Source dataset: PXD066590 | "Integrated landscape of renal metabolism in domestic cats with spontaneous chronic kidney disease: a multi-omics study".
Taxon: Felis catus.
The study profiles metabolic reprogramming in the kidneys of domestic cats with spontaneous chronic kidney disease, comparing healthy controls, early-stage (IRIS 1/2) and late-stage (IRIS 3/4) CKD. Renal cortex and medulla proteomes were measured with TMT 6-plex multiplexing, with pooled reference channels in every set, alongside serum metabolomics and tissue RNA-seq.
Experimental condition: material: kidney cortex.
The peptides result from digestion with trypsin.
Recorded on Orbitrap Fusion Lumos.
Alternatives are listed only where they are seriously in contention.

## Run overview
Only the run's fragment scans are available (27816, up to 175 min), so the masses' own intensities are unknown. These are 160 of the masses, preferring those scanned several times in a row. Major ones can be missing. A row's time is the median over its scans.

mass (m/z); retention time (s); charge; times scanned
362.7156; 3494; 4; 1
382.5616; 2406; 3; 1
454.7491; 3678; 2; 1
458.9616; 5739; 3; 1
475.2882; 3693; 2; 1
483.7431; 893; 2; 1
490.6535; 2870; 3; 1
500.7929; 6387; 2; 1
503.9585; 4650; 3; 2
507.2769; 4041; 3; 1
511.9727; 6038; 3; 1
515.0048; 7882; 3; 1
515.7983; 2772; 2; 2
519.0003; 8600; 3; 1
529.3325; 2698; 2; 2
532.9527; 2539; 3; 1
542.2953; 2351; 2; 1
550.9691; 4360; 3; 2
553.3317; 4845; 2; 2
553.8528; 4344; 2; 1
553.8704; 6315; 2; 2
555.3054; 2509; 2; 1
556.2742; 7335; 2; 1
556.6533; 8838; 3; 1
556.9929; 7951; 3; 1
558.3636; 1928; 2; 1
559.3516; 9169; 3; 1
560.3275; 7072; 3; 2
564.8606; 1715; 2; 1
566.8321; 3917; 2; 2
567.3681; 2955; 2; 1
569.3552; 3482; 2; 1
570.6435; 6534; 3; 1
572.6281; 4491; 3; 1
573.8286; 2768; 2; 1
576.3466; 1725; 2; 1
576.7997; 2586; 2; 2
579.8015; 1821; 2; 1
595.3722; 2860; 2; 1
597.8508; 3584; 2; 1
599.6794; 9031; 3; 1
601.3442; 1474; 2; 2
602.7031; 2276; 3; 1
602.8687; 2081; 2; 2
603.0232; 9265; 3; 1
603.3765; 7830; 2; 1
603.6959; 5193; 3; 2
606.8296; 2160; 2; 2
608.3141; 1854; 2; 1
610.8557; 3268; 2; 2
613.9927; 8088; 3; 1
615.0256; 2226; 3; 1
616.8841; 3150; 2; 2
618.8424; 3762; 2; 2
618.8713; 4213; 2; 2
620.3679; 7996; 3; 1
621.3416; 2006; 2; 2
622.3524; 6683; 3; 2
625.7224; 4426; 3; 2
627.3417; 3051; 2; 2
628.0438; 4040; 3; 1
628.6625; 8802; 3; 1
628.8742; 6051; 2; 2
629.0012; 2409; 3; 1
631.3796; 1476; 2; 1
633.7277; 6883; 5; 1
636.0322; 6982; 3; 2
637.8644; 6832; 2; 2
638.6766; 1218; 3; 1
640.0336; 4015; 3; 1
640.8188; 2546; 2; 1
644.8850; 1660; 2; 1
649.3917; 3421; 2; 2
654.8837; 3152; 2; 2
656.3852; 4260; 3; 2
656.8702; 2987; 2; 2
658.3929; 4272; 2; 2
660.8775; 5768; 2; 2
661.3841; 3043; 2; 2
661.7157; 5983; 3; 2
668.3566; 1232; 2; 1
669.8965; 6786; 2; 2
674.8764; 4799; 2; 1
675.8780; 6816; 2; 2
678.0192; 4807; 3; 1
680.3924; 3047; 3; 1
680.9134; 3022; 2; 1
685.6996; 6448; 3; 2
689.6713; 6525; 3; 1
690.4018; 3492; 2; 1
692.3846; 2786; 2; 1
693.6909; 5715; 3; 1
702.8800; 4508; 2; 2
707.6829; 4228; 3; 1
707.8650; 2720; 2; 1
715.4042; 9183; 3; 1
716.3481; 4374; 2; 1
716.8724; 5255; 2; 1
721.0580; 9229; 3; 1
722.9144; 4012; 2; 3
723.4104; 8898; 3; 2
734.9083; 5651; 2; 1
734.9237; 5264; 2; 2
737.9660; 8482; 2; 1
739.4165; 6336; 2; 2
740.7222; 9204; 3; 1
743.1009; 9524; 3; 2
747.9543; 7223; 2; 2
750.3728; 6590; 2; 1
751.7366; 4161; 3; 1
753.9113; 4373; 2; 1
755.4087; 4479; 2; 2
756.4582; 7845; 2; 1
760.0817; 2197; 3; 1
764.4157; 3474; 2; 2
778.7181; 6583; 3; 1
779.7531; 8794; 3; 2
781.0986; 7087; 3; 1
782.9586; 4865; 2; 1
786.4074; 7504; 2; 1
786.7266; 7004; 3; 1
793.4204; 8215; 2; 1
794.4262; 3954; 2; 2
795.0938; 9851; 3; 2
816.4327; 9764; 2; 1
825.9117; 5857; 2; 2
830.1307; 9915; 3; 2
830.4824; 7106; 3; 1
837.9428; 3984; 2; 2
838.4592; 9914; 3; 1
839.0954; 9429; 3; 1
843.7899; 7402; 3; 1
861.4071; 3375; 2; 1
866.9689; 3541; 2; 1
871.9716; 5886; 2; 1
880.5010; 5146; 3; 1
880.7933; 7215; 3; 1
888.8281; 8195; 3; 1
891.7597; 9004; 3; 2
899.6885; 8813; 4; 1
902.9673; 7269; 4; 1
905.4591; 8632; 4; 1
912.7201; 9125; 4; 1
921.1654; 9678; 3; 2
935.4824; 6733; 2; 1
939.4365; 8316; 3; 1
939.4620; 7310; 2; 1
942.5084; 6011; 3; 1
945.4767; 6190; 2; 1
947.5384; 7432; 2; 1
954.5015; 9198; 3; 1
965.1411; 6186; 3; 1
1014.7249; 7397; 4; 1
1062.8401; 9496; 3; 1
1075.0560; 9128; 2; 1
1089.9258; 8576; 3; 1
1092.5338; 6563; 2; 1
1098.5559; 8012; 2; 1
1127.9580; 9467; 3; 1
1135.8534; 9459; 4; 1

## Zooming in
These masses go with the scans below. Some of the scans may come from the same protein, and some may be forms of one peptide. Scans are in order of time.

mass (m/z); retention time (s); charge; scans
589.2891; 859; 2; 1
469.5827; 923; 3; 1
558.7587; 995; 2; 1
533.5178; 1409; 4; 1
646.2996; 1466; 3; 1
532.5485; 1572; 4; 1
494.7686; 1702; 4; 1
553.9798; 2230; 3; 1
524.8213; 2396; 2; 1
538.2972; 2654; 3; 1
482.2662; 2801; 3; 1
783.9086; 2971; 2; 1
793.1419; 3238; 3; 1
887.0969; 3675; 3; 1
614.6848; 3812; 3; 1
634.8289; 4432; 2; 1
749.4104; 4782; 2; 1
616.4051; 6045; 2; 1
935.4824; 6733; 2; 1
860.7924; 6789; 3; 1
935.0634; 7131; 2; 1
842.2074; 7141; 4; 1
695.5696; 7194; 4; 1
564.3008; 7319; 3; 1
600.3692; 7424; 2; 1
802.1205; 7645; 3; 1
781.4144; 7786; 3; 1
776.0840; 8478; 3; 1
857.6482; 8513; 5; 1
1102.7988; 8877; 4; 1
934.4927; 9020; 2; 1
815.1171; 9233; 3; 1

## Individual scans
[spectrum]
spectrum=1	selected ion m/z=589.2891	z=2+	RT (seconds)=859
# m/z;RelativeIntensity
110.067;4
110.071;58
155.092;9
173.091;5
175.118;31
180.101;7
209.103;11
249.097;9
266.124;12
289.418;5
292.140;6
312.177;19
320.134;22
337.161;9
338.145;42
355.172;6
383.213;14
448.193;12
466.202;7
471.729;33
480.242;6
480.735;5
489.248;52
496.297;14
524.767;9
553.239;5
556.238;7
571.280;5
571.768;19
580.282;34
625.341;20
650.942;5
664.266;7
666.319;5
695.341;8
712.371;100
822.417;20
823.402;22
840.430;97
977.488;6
Matched peaks: 110.071 is immonium H; 173.091 is a2; 175.118 is y1; 209.103 is int. AH; 266.124 is int. HQ; 312.177 is y2; 320.134 is b3-H2O; 337.161 is int. AHQ; 338.145 is b3; 383.213 is y3; 448.193 is b4-H2O; 466.202 is b4; 480.242 is y8-H2O++; 480.735 is y8-NH3++; 489.248 is y8++; 496.297 is y4; 524.767 is y9++; 553.239 is b5; 580.282 is prec-H2O++; 625.341 is y5; 664.266 is b6-H2O; 695.341 is y6-NH3; 712.371 is y6; 822.417 is y7-H2O; 823.402 is y7-NH3; 840.430 is y7; 977.488 is y8
Ranking:
* EAHQSEIAHR | 0.99

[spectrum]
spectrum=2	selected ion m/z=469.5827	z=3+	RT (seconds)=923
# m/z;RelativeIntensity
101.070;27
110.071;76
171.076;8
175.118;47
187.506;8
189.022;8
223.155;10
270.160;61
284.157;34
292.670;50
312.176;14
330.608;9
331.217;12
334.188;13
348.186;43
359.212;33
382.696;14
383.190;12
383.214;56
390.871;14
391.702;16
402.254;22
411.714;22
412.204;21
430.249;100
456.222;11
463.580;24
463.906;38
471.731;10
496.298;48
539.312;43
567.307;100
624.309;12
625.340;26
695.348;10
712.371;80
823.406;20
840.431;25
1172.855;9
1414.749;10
Compared with scan 1, the neutral mass is about 229.16 Da heavier. The peaks in common include scan 1's y1, y2, y3, y4, y5, y6 and y7. Shifted by that mass: that scan's b3 to 567.307.
Matched peaks: 101.070 is immonium Q; 110.071 is immonium H; 175.118 is y1; 284.157 is b3++; 312.176 is y2; 331.217 is a1; 348.186 is b4++; 359.212 is b1; 382.696 is b5-H2O++; 383.190 is b5-NH3++; 383.214 is y3; 391.702 is b5++; 402.254 is a2; 411.714 is y7-H2O++; 412.204 is y7-NH3++; 430.249 is b2; 456.222 is b6++; 463.580 is prec-H2O+++; 463.906 is prec-NH3+++; 496.298 is y4; 539.312 is a3; 567.307 is b3; 625.340 is y5; 695.348 is y6-NH3; 712.371 is y6; 823.406 is y7-NH3; 840.431 is y7
Ranking:
* (+229.16)-EAHQSEIAHR | 0.99

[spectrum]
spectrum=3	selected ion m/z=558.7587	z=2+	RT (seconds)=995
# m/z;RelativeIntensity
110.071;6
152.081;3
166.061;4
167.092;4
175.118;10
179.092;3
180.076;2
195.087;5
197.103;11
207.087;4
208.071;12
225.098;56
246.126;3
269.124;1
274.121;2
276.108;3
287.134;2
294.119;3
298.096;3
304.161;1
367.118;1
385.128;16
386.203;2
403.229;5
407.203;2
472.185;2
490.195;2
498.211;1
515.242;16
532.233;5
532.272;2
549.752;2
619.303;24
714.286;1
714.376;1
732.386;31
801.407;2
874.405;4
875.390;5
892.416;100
Matched peaks: 110.071 is immonium H; 175.118 is y1; 197.103 is a2; 207.087 is b2-H2O; 225.098 is b2; 246.126 is int. C(+57.02)I-CO; 274.121 is int. C(+57.02)I; 287.134 is y2-NH3; 298.096 is int. HC(+57.02); 304.161 is y2; 367.118 is b3-H2O; 385.128 is b3; 386.203 is y3-NH3; 403.229 is y3; 490.195 is int. C(+57.02)ISE; 498.211 is b4; 515.242 is y8++; 532.272 is y4; 549.752 is prec-H2O++; 619.303 is y5; 714.286 is b6; 714.376 is y6-H2O; 732.386 is y6; 874.405 is y7-H2O; 875.390 is y7-NH3; 892.416 is y7
Ranking:
* SHC(+57.02)ISEVER | 0.99

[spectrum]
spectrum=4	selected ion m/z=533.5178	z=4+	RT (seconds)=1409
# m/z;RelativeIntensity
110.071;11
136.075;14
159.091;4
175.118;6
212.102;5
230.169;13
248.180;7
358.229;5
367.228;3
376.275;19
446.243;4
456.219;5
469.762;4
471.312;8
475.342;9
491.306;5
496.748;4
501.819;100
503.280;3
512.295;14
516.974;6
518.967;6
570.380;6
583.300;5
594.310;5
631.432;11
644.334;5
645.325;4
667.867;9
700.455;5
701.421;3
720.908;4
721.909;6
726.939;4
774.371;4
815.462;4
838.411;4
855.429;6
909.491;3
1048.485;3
Matched peaks: 110.071 is immonium H; 175.118 is y1; 230.169 is whole tag; 358.229 is b1; 456.219 is y7++; 471.312 is b2; 512.295 is y4-H2O; 570.380 is b3; 645.325 is y5; 701.421 is b4; 774.371 is y6; 815.462 is b5; 1048.485 is y8
Ranking:
* (+229.16)-QLVMNHMHHEDQQVR | 0.99

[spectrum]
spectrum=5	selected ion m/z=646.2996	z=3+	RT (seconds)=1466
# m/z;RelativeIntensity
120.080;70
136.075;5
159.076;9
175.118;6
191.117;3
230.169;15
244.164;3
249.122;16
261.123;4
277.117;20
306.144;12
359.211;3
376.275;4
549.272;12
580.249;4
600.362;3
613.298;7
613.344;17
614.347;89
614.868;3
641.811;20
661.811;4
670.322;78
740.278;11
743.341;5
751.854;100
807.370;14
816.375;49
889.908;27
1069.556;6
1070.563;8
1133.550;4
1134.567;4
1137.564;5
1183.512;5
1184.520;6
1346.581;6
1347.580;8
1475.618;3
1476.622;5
Matched peaks: 120.080 is immonium F; 136.075 is immonium Y; 159.076 is b2; 175.118 is y1; 230.169 is whole tag; 249.122 is int. FE-CO; 277.117 is int. FE; 306.144 is b3; 549.272 is y7++; 580.249 is y5; 600.362 is int. GGQK(+229.16); 613.298 is y8++; 641.811 is y9++; 661.811 is y10-NH3++; 670.322 is y10++; 740.278 is y6; 743.341 is y11-NH3++; 751.854 is y11++; 807.370 is y12-H2O++; 816.375 is y12++; 889.908 is y13++
Ranking:
* SAFEYGGQK(+229.16)C(+57.02)SAC(+57.02)SR | 0.99

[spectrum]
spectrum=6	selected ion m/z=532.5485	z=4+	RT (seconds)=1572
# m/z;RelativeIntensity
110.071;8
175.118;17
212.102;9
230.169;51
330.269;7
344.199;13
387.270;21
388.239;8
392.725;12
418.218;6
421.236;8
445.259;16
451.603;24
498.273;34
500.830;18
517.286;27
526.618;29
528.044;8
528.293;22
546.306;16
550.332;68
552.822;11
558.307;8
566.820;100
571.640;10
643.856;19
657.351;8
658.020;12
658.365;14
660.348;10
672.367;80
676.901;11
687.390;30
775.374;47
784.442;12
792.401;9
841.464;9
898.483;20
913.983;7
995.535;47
Matched peaks: 110.071 is immonium H; 175.118 is y1; 212.102 is int. PGG; 230.169 is whole tag; 344.199 is y5++; 387.270 is y3; 388.239 is b2; 392.725 is y6++; 421.236 is y7++; 445.259 is b3; 451.603 is y10+++; 498.273 is y9++; 526.618 is b12+++; 528.044 is prec-H2O++++; 528.293 is prec-NH3++++; 546.306 is b4; 550.332 is y4; 558.307 is b7-NH3++; 566.820 is b7++; 643.856 is b9++; 660.348 is b5; 672.367 is b10++; 676.901 is y10++; 687.390 is y5; 775.374 is b6; 784.442 is y6; 841.464 is y7; 898.483 is y8; 913.983 is y15++; 995.535 is y9
Ranking:
* (+229.16)-ASGTNDK(+229.16)PGGPHYVLR | 0.99

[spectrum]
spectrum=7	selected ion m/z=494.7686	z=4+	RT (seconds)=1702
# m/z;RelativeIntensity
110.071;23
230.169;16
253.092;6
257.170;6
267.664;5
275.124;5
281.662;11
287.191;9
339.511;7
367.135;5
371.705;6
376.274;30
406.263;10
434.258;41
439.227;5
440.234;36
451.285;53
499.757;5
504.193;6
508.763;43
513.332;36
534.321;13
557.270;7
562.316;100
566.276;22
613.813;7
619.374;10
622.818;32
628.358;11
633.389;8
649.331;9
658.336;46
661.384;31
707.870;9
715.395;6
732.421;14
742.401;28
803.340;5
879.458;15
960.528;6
Matched peaks: 110.071 is immonium H; 230.169 is whole tag; 253.092 is int. DH; 257.170 is y2++; 275.124 is int. HH; 287.191 is b1; 339.511 is y6+++; 367.135 is int. HND; 371.705 is y4++; 376.274 is y1; 406.263 is a2; 434.258 is b2; 439.227 is y9+++; 440.234 is y5++; 499.757 is y6-H2O++; 504.193 is int. DHHN; 508.763 is y6++; 513.332 is y2; 534.321 is a3; 557.270 is y7-H2O++; 562.316 is b3; 566.276 is y7++; 613.813 is y8-H2O++; 622.818 is y8++; 628.358 is y3; 633.389 is a4; 649.331 is y9-H2O++; 658.336 is y9++; 661.384 is b4; 707.870 is y10++; 715.395 is b5-NH3; 732.421 is b5; 742.401 is y4; 879.458 is y5; 960.528 is b7
Ranking:
* (+229.16)-GFQVALDHHNDHK(+229.16) | 0.99

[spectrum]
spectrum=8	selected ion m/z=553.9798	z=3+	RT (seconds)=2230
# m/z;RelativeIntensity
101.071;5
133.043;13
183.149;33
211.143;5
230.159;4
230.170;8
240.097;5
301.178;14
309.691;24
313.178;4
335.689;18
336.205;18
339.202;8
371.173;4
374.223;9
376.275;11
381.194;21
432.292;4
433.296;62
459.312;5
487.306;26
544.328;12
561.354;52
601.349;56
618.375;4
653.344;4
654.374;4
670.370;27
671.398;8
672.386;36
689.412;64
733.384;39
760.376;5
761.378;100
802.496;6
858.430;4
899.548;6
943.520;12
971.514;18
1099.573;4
Matched peaks: 101.071 is immonium Q; 133.043 is immonium C(cam); 183.149 is int. PI-CO; 211.143 is int. PI; 230.170 is whole tag; 339.202 is int. PIQ; 371.173 is int. C(+57.02)PI; 374.223 is b2; 376.275 is y1; 433.296 is y2; 459.312 is a3; 487.306 is b3; 544.328 is y3-NH3; 561.354 is y3; 601.349 is b4; 671.398 is y4-H2O; 672.386 is y4-NH3; 689.412 is y4; 733.384 is a5; 761.378 is b5; 802.496 is y5; 858.430 is b6; 899.548 is y6; 943.520 is a7; 971.514 is b7; 1099.573 is b8
Ranking:
* (+229.16)-SGINC(+57.02)PIQQGK(+229.16) | 0.99

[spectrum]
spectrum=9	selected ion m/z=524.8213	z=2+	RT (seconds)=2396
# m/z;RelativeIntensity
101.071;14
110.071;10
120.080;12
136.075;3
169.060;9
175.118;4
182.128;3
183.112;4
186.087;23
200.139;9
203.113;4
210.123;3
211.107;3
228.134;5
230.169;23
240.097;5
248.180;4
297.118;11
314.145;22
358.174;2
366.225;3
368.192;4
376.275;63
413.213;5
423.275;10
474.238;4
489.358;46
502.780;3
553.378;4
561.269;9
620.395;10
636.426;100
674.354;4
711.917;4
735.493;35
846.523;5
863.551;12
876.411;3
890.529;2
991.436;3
Matched peaks: 101.071 is immonium Q; 120.080 is immonium F; 169.060 is b2-NH3; 186.087 is b2; 200.139 is int. QV-CO; 228.134 is int. QV; 230.169 is whole tag; 297.118 is b3-NH3; 314.145 is b3; 376.275 is y1; 413.213 is b4; 489.358 is y2; 636.426 is y3; 735.493 is y4; 846.523 is y5-NH3; 863.551 is y5
Ranking:
* GQQVFLK(+229.16) | 0.99

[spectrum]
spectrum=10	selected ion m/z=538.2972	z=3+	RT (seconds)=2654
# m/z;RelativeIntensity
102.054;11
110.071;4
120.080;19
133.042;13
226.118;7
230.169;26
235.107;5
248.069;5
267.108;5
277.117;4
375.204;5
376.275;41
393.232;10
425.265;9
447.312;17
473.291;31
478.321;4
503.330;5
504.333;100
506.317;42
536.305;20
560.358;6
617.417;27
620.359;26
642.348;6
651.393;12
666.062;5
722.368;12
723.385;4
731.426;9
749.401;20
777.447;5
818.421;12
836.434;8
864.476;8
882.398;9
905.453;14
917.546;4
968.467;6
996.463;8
Matched peaks: 102.054 is immonium E; 120.080 is immonium F; 133.042 is immonium C(cam); 230.169 is whole tag; 248.069 is int. SC(+57.02); 277.117 is int. FE; 375.204 is b4++; 376.275 is y1; 447.312 is y2; 473.291 is b2; 504.333 is y3; 617.417 is y4; 620.359 is b3; 749.401 is b4; 777.447 is y5; 818.421 is b5-H2O; 836.434 is b5; 864.476 is y6; 968.467 is a6; 996.463 is b6
Ranking:
* K(+229.16)DFESC(+57.02)LGAK(+229.16) | 0.80
* (+229.16)-KDFESC(+57.02)LGAK(+229.16) | 0.20
The doubt is over which residue is modified.

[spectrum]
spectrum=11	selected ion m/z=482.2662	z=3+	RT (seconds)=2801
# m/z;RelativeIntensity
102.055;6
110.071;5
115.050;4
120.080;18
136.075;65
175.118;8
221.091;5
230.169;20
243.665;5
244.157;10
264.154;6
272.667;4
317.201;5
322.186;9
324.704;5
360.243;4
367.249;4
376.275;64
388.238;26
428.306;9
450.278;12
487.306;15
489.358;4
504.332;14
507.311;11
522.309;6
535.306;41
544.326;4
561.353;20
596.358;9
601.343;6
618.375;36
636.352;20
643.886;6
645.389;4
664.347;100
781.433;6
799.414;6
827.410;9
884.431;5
Matched peaks: 102.055 is immonium E; 115.050 is int. GG; 120.080 is immonium F; 136.075 is immonium Y; 221.091 is int. YG; 230.169 is whole tag; 244.157 is y2-NH3++; 272.667 is y3-NH3++; 317.201 is b1; 360.243 is a2; 376.275 is y1; 388.238 is b2; 487.306 is y2-NH3; 504.332 is y2; 507.311 is a3; 535.306 is b3; 544.326 is y3-NH3; 561.353 is y3; 601.343 is y4-NH3; 618.375 is y4; 636.352 is a4; 664.347 is b4; 781.433 is y5; 799.414 is a5; 827.410 is b5; 884.431 is b6
Ranking:
* (+229.16)-SAFEYGGQK(+229.16) | 0.99

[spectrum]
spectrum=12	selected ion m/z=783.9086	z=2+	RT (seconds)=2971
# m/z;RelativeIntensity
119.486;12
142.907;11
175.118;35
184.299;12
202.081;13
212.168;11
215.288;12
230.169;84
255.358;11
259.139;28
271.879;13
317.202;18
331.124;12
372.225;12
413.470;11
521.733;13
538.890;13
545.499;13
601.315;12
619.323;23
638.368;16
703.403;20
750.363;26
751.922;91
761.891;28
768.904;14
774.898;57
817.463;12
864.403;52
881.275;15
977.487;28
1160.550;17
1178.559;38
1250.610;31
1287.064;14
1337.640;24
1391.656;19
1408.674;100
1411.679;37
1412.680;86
Matched peaks: 175.118 is y1; 202.081 is int. GSG; 230.169 is whole tag; 259.139 is y2-NH3; 317.202 is b1; 372.225 is y3-NH3; 601.315 is b5-H2O; 619.323 is b5; 703.403 is y7; 750.363 is b6; 774.898 is prec-H2O++; 864.403 is b7; 977.487 is b8; 1160.550 is b11-H2O; 1178.559 is b11; 1250.610 is y13
Ranking:
* (+229.16)-SGSGTMNLGGSLTR | 0.99

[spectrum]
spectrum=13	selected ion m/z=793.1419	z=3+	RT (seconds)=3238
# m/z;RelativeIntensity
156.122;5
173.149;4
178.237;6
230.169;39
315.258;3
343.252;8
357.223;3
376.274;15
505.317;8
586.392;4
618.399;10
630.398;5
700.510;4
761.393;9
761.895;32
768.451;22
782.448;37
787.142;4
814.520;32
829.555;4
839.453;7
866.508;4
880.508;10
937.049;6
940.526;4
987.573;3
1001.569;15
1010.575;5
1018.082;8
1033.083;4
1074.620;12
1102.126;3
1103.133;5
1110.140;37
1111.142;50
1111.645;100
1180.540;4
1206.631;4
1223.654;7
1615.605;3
Matched peaks: 230.169 is whole tag; 315.258 is a1; 343.252 is b1; 376.274 is y1; 505.317 is y2; 586.392 is y6++; 618.399 is y3; 700.510 is b2; 782.448 is b7++; 787.142 is prec-H2O+++; 814.520 is y5; 829.555 is b3; 839.453 is y10++; 880.508 is b9++; 937.049 is b10++; 1001.569 is b11++; 1018.082 is y11++; 1206.631 is b6
Ranking:
* (+229.16)-LK(+229.16)EC(+57.02)C(+57.02)GK(+229.16)PVLEK(+229.16) | 0.99

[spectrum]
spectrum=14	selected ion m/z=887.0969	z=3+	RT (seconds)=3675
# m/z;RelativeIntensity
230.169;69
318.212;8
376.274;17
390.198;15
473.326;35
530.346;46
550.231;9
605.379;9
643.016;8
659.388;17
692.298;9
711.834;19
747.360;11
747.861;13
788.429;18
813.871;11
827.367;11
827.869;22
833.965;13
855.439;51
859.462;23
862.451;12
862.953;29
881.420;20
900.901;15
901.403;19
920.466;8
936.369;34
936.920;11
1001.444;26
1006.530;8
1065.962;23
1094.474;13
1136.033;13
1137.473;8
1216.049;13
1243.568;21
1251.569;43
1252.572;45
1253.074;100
Matched peaks: 230.169 is whole tag; 376.274 is y1; 390.198 is b1; 473.326 is y2; 530.346 is y3; 550.231 is b2; 659.388 is y4; 692.298 is b4; 711.834 is b8++; 747.360 is b9++; 747.861 is b9++ isotope; 788.429 is y5; 827.367 is b10++; 859.462 is y6; 862.451 is y11++; 881.420 is prec-NH3+++; 900.901 is b11++; 901.403 is b11++ isotope; 936.369 is b6; 1006.530 is y7
Ranking:
* (+229.16)-C(+57.02)C(+57.02)AAEDK(+229.16)EAC(+57.02)FAEEGPK(+229.16) | 0.99

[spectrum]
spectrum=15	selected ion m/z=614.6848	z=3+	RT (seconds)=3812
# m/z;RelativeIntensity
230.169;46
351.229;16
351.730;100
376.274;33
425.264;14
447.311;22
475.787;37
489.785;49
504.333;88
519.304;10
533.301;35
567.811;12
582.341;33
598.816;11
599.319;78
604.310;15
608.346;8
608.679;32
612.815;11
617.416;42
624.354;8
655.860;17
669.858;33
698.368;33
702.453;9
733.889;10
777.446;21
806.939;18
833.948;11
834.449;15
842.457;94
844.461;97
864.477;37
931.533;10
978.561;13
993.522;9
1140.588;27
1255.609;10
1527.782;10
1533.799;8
Matched peaks: 230.169 is whole tag; 351.730 is b2++; 376.274 is y1; 425.264 is b3++; 447.311 is y2; 489.785 is b4++; 504.333 is y3; 533.301 is b5++; 604.310 is b6-H2O++; 608.679 is prec-H2O+++; 617.416 is y4; 669.858 is b7++; 698.368 is b8++; 702.453 is b2; 733.889 is b9++; 777.446 is y5; 864.477 is y6; 978.561 is b4; 993.522 is y7; 1140.588 is y8; 1255.609 is y9
Ranking:
* (+229.16)-K(+229.16)DFESC(+57.02)LGAK(+229.16) | 0.99

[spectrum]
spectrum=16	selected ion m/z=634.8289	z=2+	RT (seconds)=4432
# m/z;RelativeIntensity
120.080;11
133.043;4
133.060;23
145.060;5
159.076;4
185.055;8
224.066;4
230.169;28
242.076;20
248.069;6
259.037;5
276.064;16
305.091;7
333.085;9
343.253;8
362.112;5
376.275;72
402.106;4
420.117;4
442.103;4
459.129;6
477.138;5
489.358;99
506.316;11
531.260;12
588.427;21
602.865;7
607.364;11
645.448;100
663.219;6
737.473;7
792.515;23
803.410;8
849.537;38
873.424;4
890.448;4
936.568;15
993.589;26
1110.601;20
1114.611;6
Matched peaks: 120.080 is immonium F; 133.043 is immonium C(cam); 145.060 is int. GS; 230.169 is whole tag; 248.069 is a2; 276.064 is b2; 305.091 is a3; 333.085 is b3; 362.112 is int. C(+57.02)GSG; 376.275 is y1; 402.106 is b4-H2O; 420.117 is b4; 459.129 is b5-H2O; 477.138 is b5; 489.358 is y2; 588.427 is y3; 645.448 is y4; 663.219 is b7-H2O; 792.515 is y5; 849.537 is y6; 936.568 is y7; 993.589 is y8
Ranking:
* DC(+57.02)GSGFGVIK(+229.16) | 0.99

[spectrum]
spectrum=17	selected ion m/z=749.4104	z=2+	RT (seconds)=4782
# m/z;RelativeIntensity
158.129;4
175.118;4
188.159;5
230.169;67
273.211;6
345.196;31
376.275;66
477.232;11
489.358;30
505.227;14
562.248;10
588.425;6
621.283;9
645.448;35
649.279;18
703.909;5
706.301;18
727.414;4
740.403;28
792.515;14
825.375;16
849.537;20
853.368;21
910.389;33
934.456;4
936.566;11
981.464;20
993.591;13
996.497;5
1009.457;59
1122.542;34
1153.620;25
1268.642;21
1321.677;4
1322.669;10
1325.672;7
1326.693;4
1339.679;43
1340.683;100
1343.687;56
Relative to scan 16, this peptide measures about 229.16 Da heavier. The peaks in common include that scan's y1, y2, y3, y4, y5, y6, y7 and y8. Moved by the same mass: scan 16's b2 to 505.227, b3 to 562.248, b4 to 649.279, b5 to 706.301.
Matched peaks: 230.169 is whole tag; 345.196 is b1; 376.275 is y1; 477.232 is a2; 489.358 is y2; 505.227 is b2; 562.248 is b3; 588.425 is y3; 621.283 is a4; 645.448 is y4; 649.279 is b4; 706.301 is b5; 740.403 is prec-H2O++; 792.515 is y5; 825.375 is a6; 849.537 is y6; 853.368 is b6; 910.389 is b7; 936.566 is y7; 981.464 is a8; 993.591 is y8; 1009.457 is b8; 1122.542 is b9; 1153.620 is y9
Ranking:
* (+229.16)-DC(+57.02)GSGFGVIK(+229.16) | 0.99

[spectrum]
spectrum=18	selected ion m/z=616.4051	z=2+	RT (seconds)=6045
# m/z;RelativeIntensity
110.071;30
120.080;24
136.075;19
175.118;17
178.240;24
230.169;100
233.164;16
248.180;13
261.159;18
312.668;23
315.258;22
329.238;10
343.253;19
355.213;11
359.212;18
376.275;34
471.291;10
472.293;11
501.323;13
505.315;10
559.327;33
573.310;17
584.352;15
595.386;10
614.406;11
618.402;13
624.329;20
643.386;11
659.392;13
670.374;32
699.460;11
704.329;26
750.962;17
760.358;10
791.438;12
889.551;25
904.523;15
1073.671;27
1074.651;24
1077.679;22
Matched peaks: 230.169 is whole tag; 315.258 is a1; 343.253 is b1; 376.275 is y1; 501.323 is b3; 505.315 is y2; 614.406 is b4; 618.402 is y3; 889.551 is y6
Ranking:
* (+229.16)-ISAIIEK(+229.16) | 0.70
* (+229.16)-ISAILEK(+229.16) | 0.10
* (+229.16)-LSALLEK(+229.16) | 0.10
* (+229.16)-ISALLEK(+229.16) | 0.10
These differ only by I and L, which have the same mass.

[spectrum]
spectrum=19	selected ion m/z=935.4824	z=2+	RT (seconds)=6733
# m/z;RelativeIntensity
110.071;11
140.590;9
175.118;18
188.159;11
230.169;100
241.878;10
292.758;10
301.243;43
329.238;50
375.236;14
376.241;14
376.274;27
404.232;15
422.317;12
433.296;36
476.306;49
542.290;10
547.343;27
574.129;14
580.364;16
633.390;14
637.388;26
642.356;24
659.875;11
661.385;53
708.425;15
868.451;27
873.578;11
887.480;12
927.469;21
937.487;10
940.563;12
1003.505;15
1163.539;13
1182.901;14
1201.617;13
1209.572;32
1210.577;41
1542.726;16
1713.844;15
Matched peaks: 230.169 is whole tag; 301.243 is a1; 329.238 is b1; 376.274 is y1; 433.296 is y2; 476.306 is b2; 547.343 is b3; 580.364 is y3; 633.390 is a4; 637.388 is y4; 661.385 is b4; 708.425 is y5; 868.451 is y6; 887.480 is b6; 1209.572 is y9; 1210.577 is y9 isotope
Ranking:
* (+229.16)-VFANPEDC(+57.02)AGFGK(+229.16) | 0.99

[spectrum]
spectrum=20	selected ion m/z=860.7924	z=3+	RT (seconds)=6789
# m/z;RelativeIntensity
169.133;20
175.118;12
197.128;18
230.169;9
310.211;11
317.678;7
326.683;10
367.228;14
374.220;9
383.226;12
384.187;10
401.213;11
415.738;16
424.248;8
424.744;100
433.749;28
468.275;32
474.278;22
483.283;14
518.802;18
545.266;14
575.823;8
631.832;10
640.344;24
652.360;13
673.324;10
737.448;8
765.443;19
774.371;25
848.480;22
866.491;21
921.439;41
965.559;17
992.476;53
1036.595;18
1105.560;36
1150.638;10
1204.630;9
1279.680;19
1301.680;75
Matched peaks: 169.133 is int. PV-CO; 175.118 is y1; 197.128 is int. PV; 230.169 is whole tag; 310.211 is int. PVL; 317.678 is b4-H2O++; 326.683 is b4++; 367.228 is b1; 374.220 is b5-H2O++; 383.226 is b5++; 384.187 is y3-NH3; 401.213 is y3; 424.744 is b6-H2O++; 433.749 is b6++; 468.275 is b2; 474.278 is b7-H2O++; 483.283 is b7++; 518.802 is b8++; 545.266 is y5; 575.823 is b9++; 631.832 is b10-NH3++; 640.344 is b10++; 652.360 is b4; 673.324 is y6; 737.448 is a5; 765.443 is b5; 774.371 is y7; 848.480 is b6-H2O; 866.491 is b6; 921.439 is y8; 965.559 is b7; 992.476 is y9; 1036.595 is b8; 1105.560 is y10; 1150.638 is b9; 1204.630 is y11; 1279.680 is b10; 1301.680 is y12
Ranking:
* (+229.16)-HTPSLTVANEPVLAFTQGSPER | 0.99

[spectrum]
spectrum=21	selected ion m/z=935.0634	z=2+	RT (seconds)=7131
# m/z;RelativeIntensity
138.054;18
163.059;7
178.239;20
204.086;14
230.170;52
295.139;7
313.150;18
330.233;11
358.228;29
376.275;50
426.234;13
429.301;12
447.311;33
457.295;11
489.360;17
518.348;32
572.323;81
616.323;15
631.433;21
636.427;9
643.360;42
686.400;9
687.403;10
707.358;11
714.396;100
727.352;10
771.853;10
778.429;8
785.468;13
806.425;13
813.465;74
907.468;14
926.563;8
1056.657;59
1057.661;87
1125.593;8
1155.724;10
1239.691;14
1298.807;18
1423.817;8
Matched peaks: 230.170 is whole tag; 295.139 is int. PTN-H2O; 313.150 is int. PTN; 330.233 is a2; 358.228 is b2; 376.275 is y1; 426.234 is int. PTNI; 429.301 is a3; 447.311 is y2; 457.295 is b3; 518.348 is y3; 572.323 is b4; 631.433 is y4; 643.360 is b5; 686.400 is a6; 714.396 is b6; 785.468 is a7; 813.465 is b7; 1056.657 is y8; 1155.724 is y9
Ranking:
* (+229.16)-GAVDAAVPTNIIAAK(+229.16) | 0.99

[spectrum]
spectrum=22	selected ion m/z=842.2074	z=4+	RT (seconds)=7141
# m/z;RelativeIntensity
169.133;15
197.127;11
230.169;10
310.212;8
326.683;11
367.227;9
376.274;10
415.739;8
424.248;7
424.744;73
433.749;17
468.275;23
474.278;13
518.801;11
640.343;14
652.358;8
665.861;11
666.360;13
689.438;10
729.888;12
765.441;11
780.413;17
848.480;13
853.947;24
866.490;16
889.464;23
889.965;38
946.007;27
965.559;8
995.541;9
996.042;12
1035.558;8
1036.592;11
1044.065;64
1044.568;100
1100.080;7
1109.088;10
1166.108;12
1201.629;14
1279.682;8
Against scan 20, the neutral mass is about 785.45 Da heavier. Shared peaks include that scan's b5, b6, b6++, b7, b8, b8++, b10 and b10++.
Matched peaks: 169.133 is int. PV-CO; 197.127 is int. PV; 230.169 is whole tag; 310.212 is int. PVL; 326.683 is b4++; 367.227 is b1; 376.274 is y1; 424.744 is b6-H2O++; 433.749 is b6++; 468.275 is b2; 474.278 is b7-H2O++; 518.801 is b8++; 640.343 is b10++; 652.358 is b4; 665.861 is y10++; 666.360 is y10++ isotope; 689.438 is y4; 729.888 is y11++; 765.441 is b5; 780.413 is y12++; 848.480 is b6-H2O; 853.947 is y13++; 866.490 is b6; 889.464 is y14++; 889.965 is y14++ isotope; 946.007 is y15++; 965.559 is b7; 995.541 is y16++; 996.042 is y16++ isotope; 1035.558 is y17-NH3++; 1036.592 is b8; 1044.065 is y17++; 1044.568 is y17++ isotope; 1100.080 is y18-NH3++; 1279.682 is b10
Ranking:
* (+229.16)-HTPSLTVANEPVLAFTQGSPERDALEK(+229.16) | 0.99

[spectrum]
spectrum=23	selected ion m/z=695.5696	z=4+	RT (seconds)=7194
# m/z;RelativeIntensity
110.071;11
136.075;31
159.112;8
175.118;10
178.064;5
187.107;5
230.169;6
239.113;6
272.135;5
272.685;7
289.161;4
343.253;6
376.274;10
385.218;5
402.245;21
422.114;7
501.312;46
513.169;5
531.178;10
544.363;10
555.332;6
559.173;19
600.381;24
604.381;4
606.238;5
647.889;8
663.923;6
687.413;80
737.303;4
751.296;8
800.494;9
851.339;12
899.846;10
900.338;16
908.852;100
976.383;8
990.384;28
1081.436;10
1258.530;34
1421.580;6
Matched peaks: 110.071 is immonium H; 136.075 is immonium Y; 159.112 is int. SV-CO; 175.118 is y1; 187.107 is int. SV; 239.113 is int. TH; 272.135 is y2-NH3; 289.161 is y2; 385.218 is y3-NH3; 402.245 is y3; 422.114 is b3; 501.312 is y4; 531.178 is a4; 559.173 is b4; 600.381 is y5; 606.238 is b15+++; 687.413 is y6; 751.296 is b12++; 800.494 is y7; 851.339 is b14++; 899.846 is b15-H2O++; 900.338 is b15-NH3++; 908.852 is b15++; 990.384 is b16++; 1081.436 is b18-H2O++
Ranking:
* C(+57.02)C(+57.02)THPEAERLSC(+57.02)AEDYLSVVLNR | 0.99

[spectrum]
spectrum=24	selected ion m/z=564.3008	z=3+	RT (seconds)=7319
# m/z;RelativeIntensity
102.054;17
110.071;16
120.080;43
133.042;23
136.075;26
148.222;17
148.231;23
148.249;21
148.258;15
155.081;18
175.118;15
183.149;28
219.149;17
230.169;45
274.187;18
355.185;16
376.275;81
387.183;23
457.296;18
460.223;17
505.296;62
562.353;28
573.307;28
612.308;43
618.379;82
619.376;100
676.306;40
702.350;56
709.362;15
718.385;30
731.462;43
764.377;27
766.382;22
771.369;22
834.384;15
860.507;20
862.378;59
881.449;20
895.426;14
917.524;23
Matched peaks: 102.054 is immonium E; 133.042 is immonium C(cam); 230.169 is whole tag; 376.275 is y1; 460.223 is b2; 562.353 is y2; 573.307 is b3; 619.376 is y3; 702.350 is b4; 834.384 is a5; 862.378 is b5
Ranking:
* (+229.16)-DDIEC(+57.02)PLGWK(+229.16) | 0.99

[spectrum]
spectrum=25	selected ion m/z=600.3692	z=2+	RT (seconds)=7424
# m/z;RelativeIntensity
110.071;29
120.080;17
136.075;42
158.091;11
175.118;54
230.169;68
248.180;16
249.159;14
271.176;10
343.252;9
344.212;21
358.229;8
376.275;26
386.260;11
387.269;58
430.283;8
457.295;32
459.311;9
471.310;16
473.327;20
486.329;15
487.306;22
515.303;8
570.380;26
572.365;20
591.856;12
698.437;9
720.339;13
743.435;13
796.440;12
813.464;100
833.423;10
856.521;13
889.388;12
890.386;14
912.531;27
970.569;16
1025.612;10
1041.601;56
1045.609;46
Matched peaks: 158.091 is y1-NH3; 175.118 is y1; 230.169 is whole tag; 271.176 is y2-NH3; 344.212 is b1; 387.269 is y3; 457.295 is b2; 570.380 is b3; 591.856 is prec-NH3++; 698.437 is b4; 743.435 is y6; 796.440 is b5-NH3; 813.464 is b5; 856.521 is y7; 912.531 is b6; 1025.612 is b7
Ranking:
* (+229.16)-NLLQDVLR | 0.99

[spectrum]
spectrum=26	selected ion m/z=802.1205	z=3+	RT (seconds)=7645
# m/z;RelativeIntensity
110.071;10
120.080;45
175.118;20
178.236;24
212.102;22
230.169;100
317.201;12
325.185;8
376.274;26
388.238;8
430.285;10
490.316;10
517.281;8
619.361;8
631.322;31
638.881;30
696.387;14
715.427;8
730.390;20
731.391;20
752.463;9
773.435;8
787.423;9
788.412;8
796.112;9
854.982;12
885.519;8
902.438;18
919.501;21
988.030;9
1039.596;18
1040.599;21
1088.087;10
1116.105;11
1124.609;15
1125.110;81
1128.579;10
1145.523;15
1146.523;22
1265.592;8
Matched peaks: 110.071 is immonium H; 120.080 is immonium F; 175.118 is y1; 230.169 is whole tag; 317.201 is b1; 430.285 is b2; 638.881 is y9++; 696.387 is b4; 788.412 is y7-H2O; 796.112 is prec-H2O+++; 854.982 is y13++; 919.501 is y8; 988.030 is y15++; 1128.579 is b8
Ranking:
* (+229.16)-SLHELFGDK(+229.16)LC(+57.02)TVASLR | 0.90

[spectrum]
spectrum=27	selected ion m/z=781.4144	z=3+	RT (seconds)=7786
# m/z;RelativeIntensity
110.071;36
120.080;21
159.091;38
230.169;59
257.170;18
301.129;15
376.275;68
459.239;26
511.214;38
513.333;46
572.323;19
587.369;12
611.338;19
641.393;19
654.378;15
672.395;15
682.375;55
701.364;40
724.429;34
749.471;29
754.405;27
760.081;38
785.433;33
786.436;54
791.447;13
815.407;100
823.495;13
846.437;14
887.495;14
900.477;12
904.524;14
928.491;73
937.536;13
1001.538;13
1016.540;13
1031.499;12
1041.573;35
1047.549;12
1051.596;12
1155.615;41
Matched peaks: 110.071 is immonium H; 159.091 is immonium W; 230.169 is whole tag; 257.170 is y2++; 301.129 is int. NW; 376.275 is y1; 459.239 is b2; 513.333 is y2; 572.323 is b3; 641.393 is y3; 701.364 is b4; 724.429 is y4-CH4SO; 760.081 is prec-CH4SO+++; 815.407 is b5; 823.495 is y5-CH4SO; 887.495 is y5; 928.491 is b6; 937.536 is y6-CH4SO; 1001.538 is y6; 1041.573 is b7; 1155.615 is b8
Ranking:
* (+229.16)-NDIENILNWNVM(+15.99)QHK(+229.16) | 0.99

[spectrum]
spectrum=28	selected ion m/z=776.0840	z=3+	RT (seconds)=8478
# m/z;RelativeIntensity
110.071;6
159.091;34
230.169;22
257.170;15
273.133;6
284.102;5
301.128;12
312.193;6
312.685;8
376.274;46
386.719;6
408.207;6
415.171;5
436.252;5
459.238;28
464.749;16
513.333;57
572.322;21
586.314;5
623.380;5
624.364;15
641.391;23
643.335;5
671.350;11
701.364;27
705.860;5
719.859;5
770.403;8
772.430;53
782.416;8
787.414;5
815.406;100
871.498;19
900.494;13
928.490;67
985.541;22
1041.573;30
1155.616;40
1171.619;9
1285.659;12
Compared with scan 27, the neutral mass is about 15.99 Da lighter. Shared peaks include that scan's b5, b6, b7, b8, y1, y2, y2++ and y3. Moved by the same mass: scan 27's y5 to 871.498, y6 to 985.541.
Matched peaks: 110.071 is immonium H; 159.091 is immonium W; 230.169 is whole tag; 257.170 is y2++; 273.133 is int. NW-CO; 301.128 is int. NW; 312.685 is y3-NH3++; 376.274 is y1; 386.719 is y4++; 415.171 is int. NWN; 436.252 is y5++; 459.238 is b2; 513.333 is y2; 572.322 is b3; 586.314 is y7++; 623.380 is y3-H2O; 624.364 is y3-NH3; 641.391 is y3; 643.335 is y8++; 701.364 is b4; 770.403 is prec-NH3+++; 772.430 is y4; 787.414 is a5; 815.406 is b5; 871.498 is y5; 900.494 is a6; 928.490 is b6; 985.541 is y6; 1041.573 is b7; 1155.616 is b8; 1171.619 is y7; 1285.659 is y8
Ranking:
* (+229.16)-NDIENILNWNVMQHK(+229.16) | 0.99

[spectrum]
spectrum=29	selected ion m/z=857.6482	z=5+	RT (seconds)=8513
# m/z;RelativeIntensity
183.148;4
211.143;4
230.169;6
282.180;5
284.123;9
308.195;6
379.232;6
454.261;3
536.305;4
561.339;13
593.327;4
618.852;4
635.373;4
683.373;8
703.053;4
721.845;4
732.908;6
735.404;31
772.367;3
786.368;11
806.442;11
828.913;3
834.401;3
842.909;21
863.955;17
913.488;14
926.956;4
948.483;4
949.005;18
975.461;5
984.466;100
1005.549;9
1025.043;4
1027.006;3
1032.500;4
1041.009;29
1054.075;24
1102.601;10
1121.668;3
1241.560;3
Matched peaks: 183.148 is int. LP-CO; 211.143 is int. LP; 230.169 is whole tag; 282.180 is int. LPA; 284.123 is int. PAD; 308.195 is int. LPP; 379.232 is int. PPLA; 454.261 is b2; 536.305 is y2; 561.339 is y5++; 593.327 is int. PPLAVD; 618.852 is y6++; 635.373 is y3; 683.373 is y7++; 703.053 is y14+++; 721.845 is b10++; 732.908 is y8++; 735.404 is y15+++; 786.368 is b11++; 806.442 is y9++; 834.401 is b12-NH3++; 842.909 is b12++; 863.955 is y10++; 913.488 is y11++; 926.956 is b14++; 949.005 is y12++; 975.461 is b15-H2O++; 984.466 is b15++; 1005.549 is y13++; 1032.500 is b16-NH3++; 1041.009 is b16++; 1054.075 is y14++; 1102.601 is y15++; 1121.668 is y5
Ranking:
* (+229.16)-SHC(+57.02)ISEVERDELPADLPPLAVDFVEDK(+229.16)EVC(+57.02)K(+229.16) | 0.99

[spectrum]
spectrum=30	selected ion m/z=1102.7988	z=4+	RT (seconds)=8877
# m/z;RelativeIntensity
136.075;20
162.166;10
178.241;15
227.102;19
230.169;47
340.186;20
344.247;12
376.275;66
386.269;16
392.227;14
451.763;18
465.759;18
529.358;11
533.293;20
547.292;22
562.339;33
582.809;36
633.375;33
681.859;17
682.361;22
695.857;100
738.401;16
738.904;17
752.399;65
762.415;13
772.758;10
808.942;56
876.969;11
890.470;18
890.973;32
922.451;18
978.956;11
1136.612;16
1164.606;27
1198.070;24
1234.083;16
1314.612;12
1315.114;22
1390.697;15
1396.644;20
Matched peaks: 136.075 is immonium Y; 227.102 is int. PE; 230.169 is whole tag; 340.186 is int. PEL; 376.275 is y1; 386.269 is b1; 392.227 is b4++; 465.759 is b5++; 547.292 is b6++; 562.339 is y3; 582.809 is b7++; 633.375 is y4; 695.857 is b9++; 752.399 is b10++; 762.415 is y5; 808.942 is b11++; 890.470 is b12++; 890.973 is b12++ isotope; 922.451 is y6; 1136.612 is a7; 1164.606 is b7; 1314.612 is y18++; 1315.114 is y18++ isotope; 1390.697 is b9
Ranking:
* (+229.16)-RHPYFYAPELLYYAEEYK(+229.16)GVFTEC(+57.02)C(+57.02)EAADK(+229.16) as its M+1 isotope | 0.90

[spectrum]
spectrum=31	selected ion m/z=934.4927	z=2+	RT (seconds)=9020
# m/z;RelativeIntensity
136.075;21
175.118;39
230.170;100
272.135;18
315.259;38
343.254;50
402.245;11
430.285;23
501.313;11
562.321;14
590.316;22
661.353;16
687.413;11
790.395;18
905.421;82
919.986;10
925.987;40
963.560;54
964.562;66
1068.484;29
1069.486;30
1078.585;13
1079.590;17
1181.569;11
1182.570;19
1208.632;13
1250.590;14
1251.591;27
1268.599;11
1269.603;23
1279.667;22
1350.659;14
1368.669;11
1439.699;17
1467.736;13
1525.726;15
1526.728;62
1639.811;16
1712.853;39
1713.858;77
Against scan 23, this peptide measures about 911.28 Da lighter. Shared peaks include that scan's y1, y3, y4 and y6.
Matched peaks: 136.075 is immonium Y; 175.118 is y1; 230.170 is whole tag; 272.135 is y2-NH3; 315.259 is a1; 343.254 is b1; 402.245 is y3; 430.285 is b2; 501.313 is y4; 562.321 is a3; 590.316 is b3; 661.353 is b4; 687.413 is y6; 790.395 is b5; 905.421 is b6; 963.560 is y8; 1068.484 is b7; 1069.486 is b7 isotope; 1078.585 is y9; 1079.590 is y9 isotope; 1181.569 is b8; 1250.590 is b9-H2O; 1268.599 is b9; 1525.726 is y13
Ranking:
* (+229.16)-LSC(+57.02)AEDYLSVVLNR | 0.99

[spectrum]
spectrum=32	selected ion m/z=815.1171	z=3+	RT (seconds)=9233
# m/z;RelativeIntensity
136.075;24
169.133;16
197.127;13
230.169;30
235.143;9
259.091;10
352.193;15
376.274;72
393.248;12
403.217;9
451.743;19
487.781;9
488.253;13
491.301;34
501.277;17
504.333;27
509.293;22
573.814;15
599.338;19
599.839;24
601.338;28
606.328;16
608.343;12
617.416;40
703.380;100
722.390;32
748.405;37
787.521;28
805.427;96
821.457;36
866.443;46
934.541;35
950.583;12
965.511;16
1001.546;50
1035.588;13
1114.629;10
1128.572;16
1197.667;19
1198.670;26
Matched peaks: 136.075 is immonium Y; 230.169 is whole tag; 376.274 is y1; 504.333 is y2; 617.416 is y3; 722.390 is b4; 787.521 is y5; 821.457 is b5; 934.541 is b6; 950.583 is y6; 1035.588 is b7
Ranking:
* (+229.16)-YITDVLTEEEAYGILQK(+229.16) | 0.99
Probably mixed in: (+229.16)-EEIFGPVLTVYVYPDDK(+229.16) [z=3] - 488.253 is b2; 491.301 is y2; 601.338 is b3; 606.328 is y3; 703.380 is y4; 748.405 is b4; 805.427 is b5; 866.443 is y5; 965.511 is y6; 1001.546 is b7; 1114.629 is b8; 1128.572 is y7

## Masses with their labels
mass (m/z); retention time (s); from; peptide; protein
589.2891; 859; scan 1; EAHQSEIAHR; ALB
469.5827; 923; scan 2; (+229.16)-EAHQSEIAHR; ALB
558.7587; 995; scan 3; SHC(+57.02)ISEVER; ALB
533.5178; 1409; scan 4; (+229.16)-QLVMNHMHHEDQQVR; ATP6V1H
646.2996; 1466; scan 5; SAFEYGGQK(+229.16)C(+57.02)SAC(+57.02)SR; ALDH4A1
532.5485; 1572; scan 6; (+229.16)-ASGTNDK(+229.16)PGGPHYVLR; ALDH4A1
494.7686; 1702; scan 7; (+229.16)-GFQVALDHHNDHK(+229.16); ACO1
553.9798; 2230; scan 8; (+229.16)-SGINC(+57.02)PIQQGK(+229.16); NPC2
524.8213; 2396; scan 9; GQQVFLK(+229.16); ACO1
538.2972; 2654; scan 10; K(+229.16)DFESC(+57.02)LGAK(+229.16) (site uncertain); ACO1
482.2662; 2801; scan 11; (+229.16)-SAFEYGGQK(+229.16); ALDH4A1
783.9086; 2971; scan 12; (+229.16)-SGSGTMNLGGSLTR; CAPZB
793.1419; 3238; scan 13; (+229.16)-LK(+229.16)EC(+57.02)C(+57.02)GK(+229.16)PVLEK(+229.16); ALB
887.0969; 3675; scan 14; (+229.16)-C(+57.02)C(+57.02)AAEDK(+229.16)EAC(+57.02)FAEEGPK(+229.16); ALB
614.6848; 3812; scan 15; (+229.16)-K(+229.16)DFESC(+57.02)LGAK(+229.16); ACO1
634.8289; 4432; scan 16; DC(+57.02)GSGFGVIK(+229.16); NPC2
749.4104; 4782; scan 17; (+229.16)-DC(+57.02)GSGFGVIK(+229.16); NPC2
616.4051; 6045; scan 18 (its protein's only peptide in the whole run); (+229.16)-ISAIIEK(+229.16) (I or L uncertain); IK cytokine (A0ABI8AAY7) (rests on one peptide)
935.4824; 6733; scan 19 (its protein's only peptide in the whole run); (+229.16)-VFANPEDC(+57.02)AGFGK(+229.16); CIB2 (rests on one peptide)
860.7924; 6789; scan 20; (+229.16)-HTPSLTVANEPVLAFTQGSPER; ALDH4A1
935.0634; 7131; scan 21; (+229.16)-GAVDAAVPTNIIAAK(+229.16); ATP6V1H
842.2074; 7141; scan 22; (+229.16)-HTPSLTVANEPVLAFTQGSPERDALEK(+229.16); ALDH4A1
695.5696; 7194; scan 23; C(+57.02)C(+57.02)THPEAERLSC(+57.02)AEDYLSVVLNR; ALB
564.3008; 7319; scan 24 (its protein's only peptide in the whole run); (+229.16)-DDIEC(+57.02)PLGWK(+229.16); DYSF (rests on one peptide)
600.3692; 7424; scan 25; (+229.16)-NLLQDVLR; FCSK
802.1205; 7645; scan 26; (+229.16)-SLHELFGDK(+229.16)LC(+57.02)TVASLR; a variant or close relative of ALB
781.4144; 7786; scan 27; (+229.16)-NDIENILNWNVM(+15.99)QHK(+229.16); ACO1
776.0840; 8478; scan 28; (+229.16)-NDIENILNWNVMQHK(+229.16); ACO1
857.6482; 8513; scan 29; (+229.16)-SHC(+57.02)ISEVERDELPADLPPLAVDFVEDK(+229.16)EVC(+57.02)K(+229.16); ALB
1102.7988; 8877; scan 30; (+229.16)-RHPYFYAPELLYYAEEYK(+229.16)GVFTEC(+57.02)C(+57.02)EAADK(+229.16) as its M+1 isotope; ALB
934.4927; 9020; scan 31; (+229.16)-LSC(+57.02)AEDYLSVVLNR; ALB
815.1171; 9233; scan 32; (+229.16)-YITDVLTEEEAYGILQK(+229.16); ENOSF1

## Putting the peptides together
- Scans 1, 2, 3, 13, 14, 23, 26, 29, 30 and 31: 9 peptides of Albumin (ALB, P49064) or of its close relatives.
- Scans 4 and 21: 2 peptides of V-type proton ATPase subunit H (ATP6V1H, A0ABI7XEG8). These scans cover residues 8-22 and 435-449 of its 483 residues.
- Scans 5, 6, 11, 20 and 22: 5 peptides of Multifunctional fusion protein (ALDH4A1, A0ABI7YPM2). These scans cover residues 26-52, 339-353 and 525-540 of its 607 residues.
- Scans 7, 9, 10, 15, 27 and 28: 4 peptides of Iron-responsive element-binding protein 1 (ACO1, A0ABI7X6T6). These scans cover residues 58-72, 387-396, 401-413 and 614-620 of its 922 residues.
- Scans 8, 16 and 17: 2 peptides of NPC intracellular cholesterol transporter 2 (NPC2, M3X1L5). These scans cover residues 26-35 and 95-105 of its 149 residues.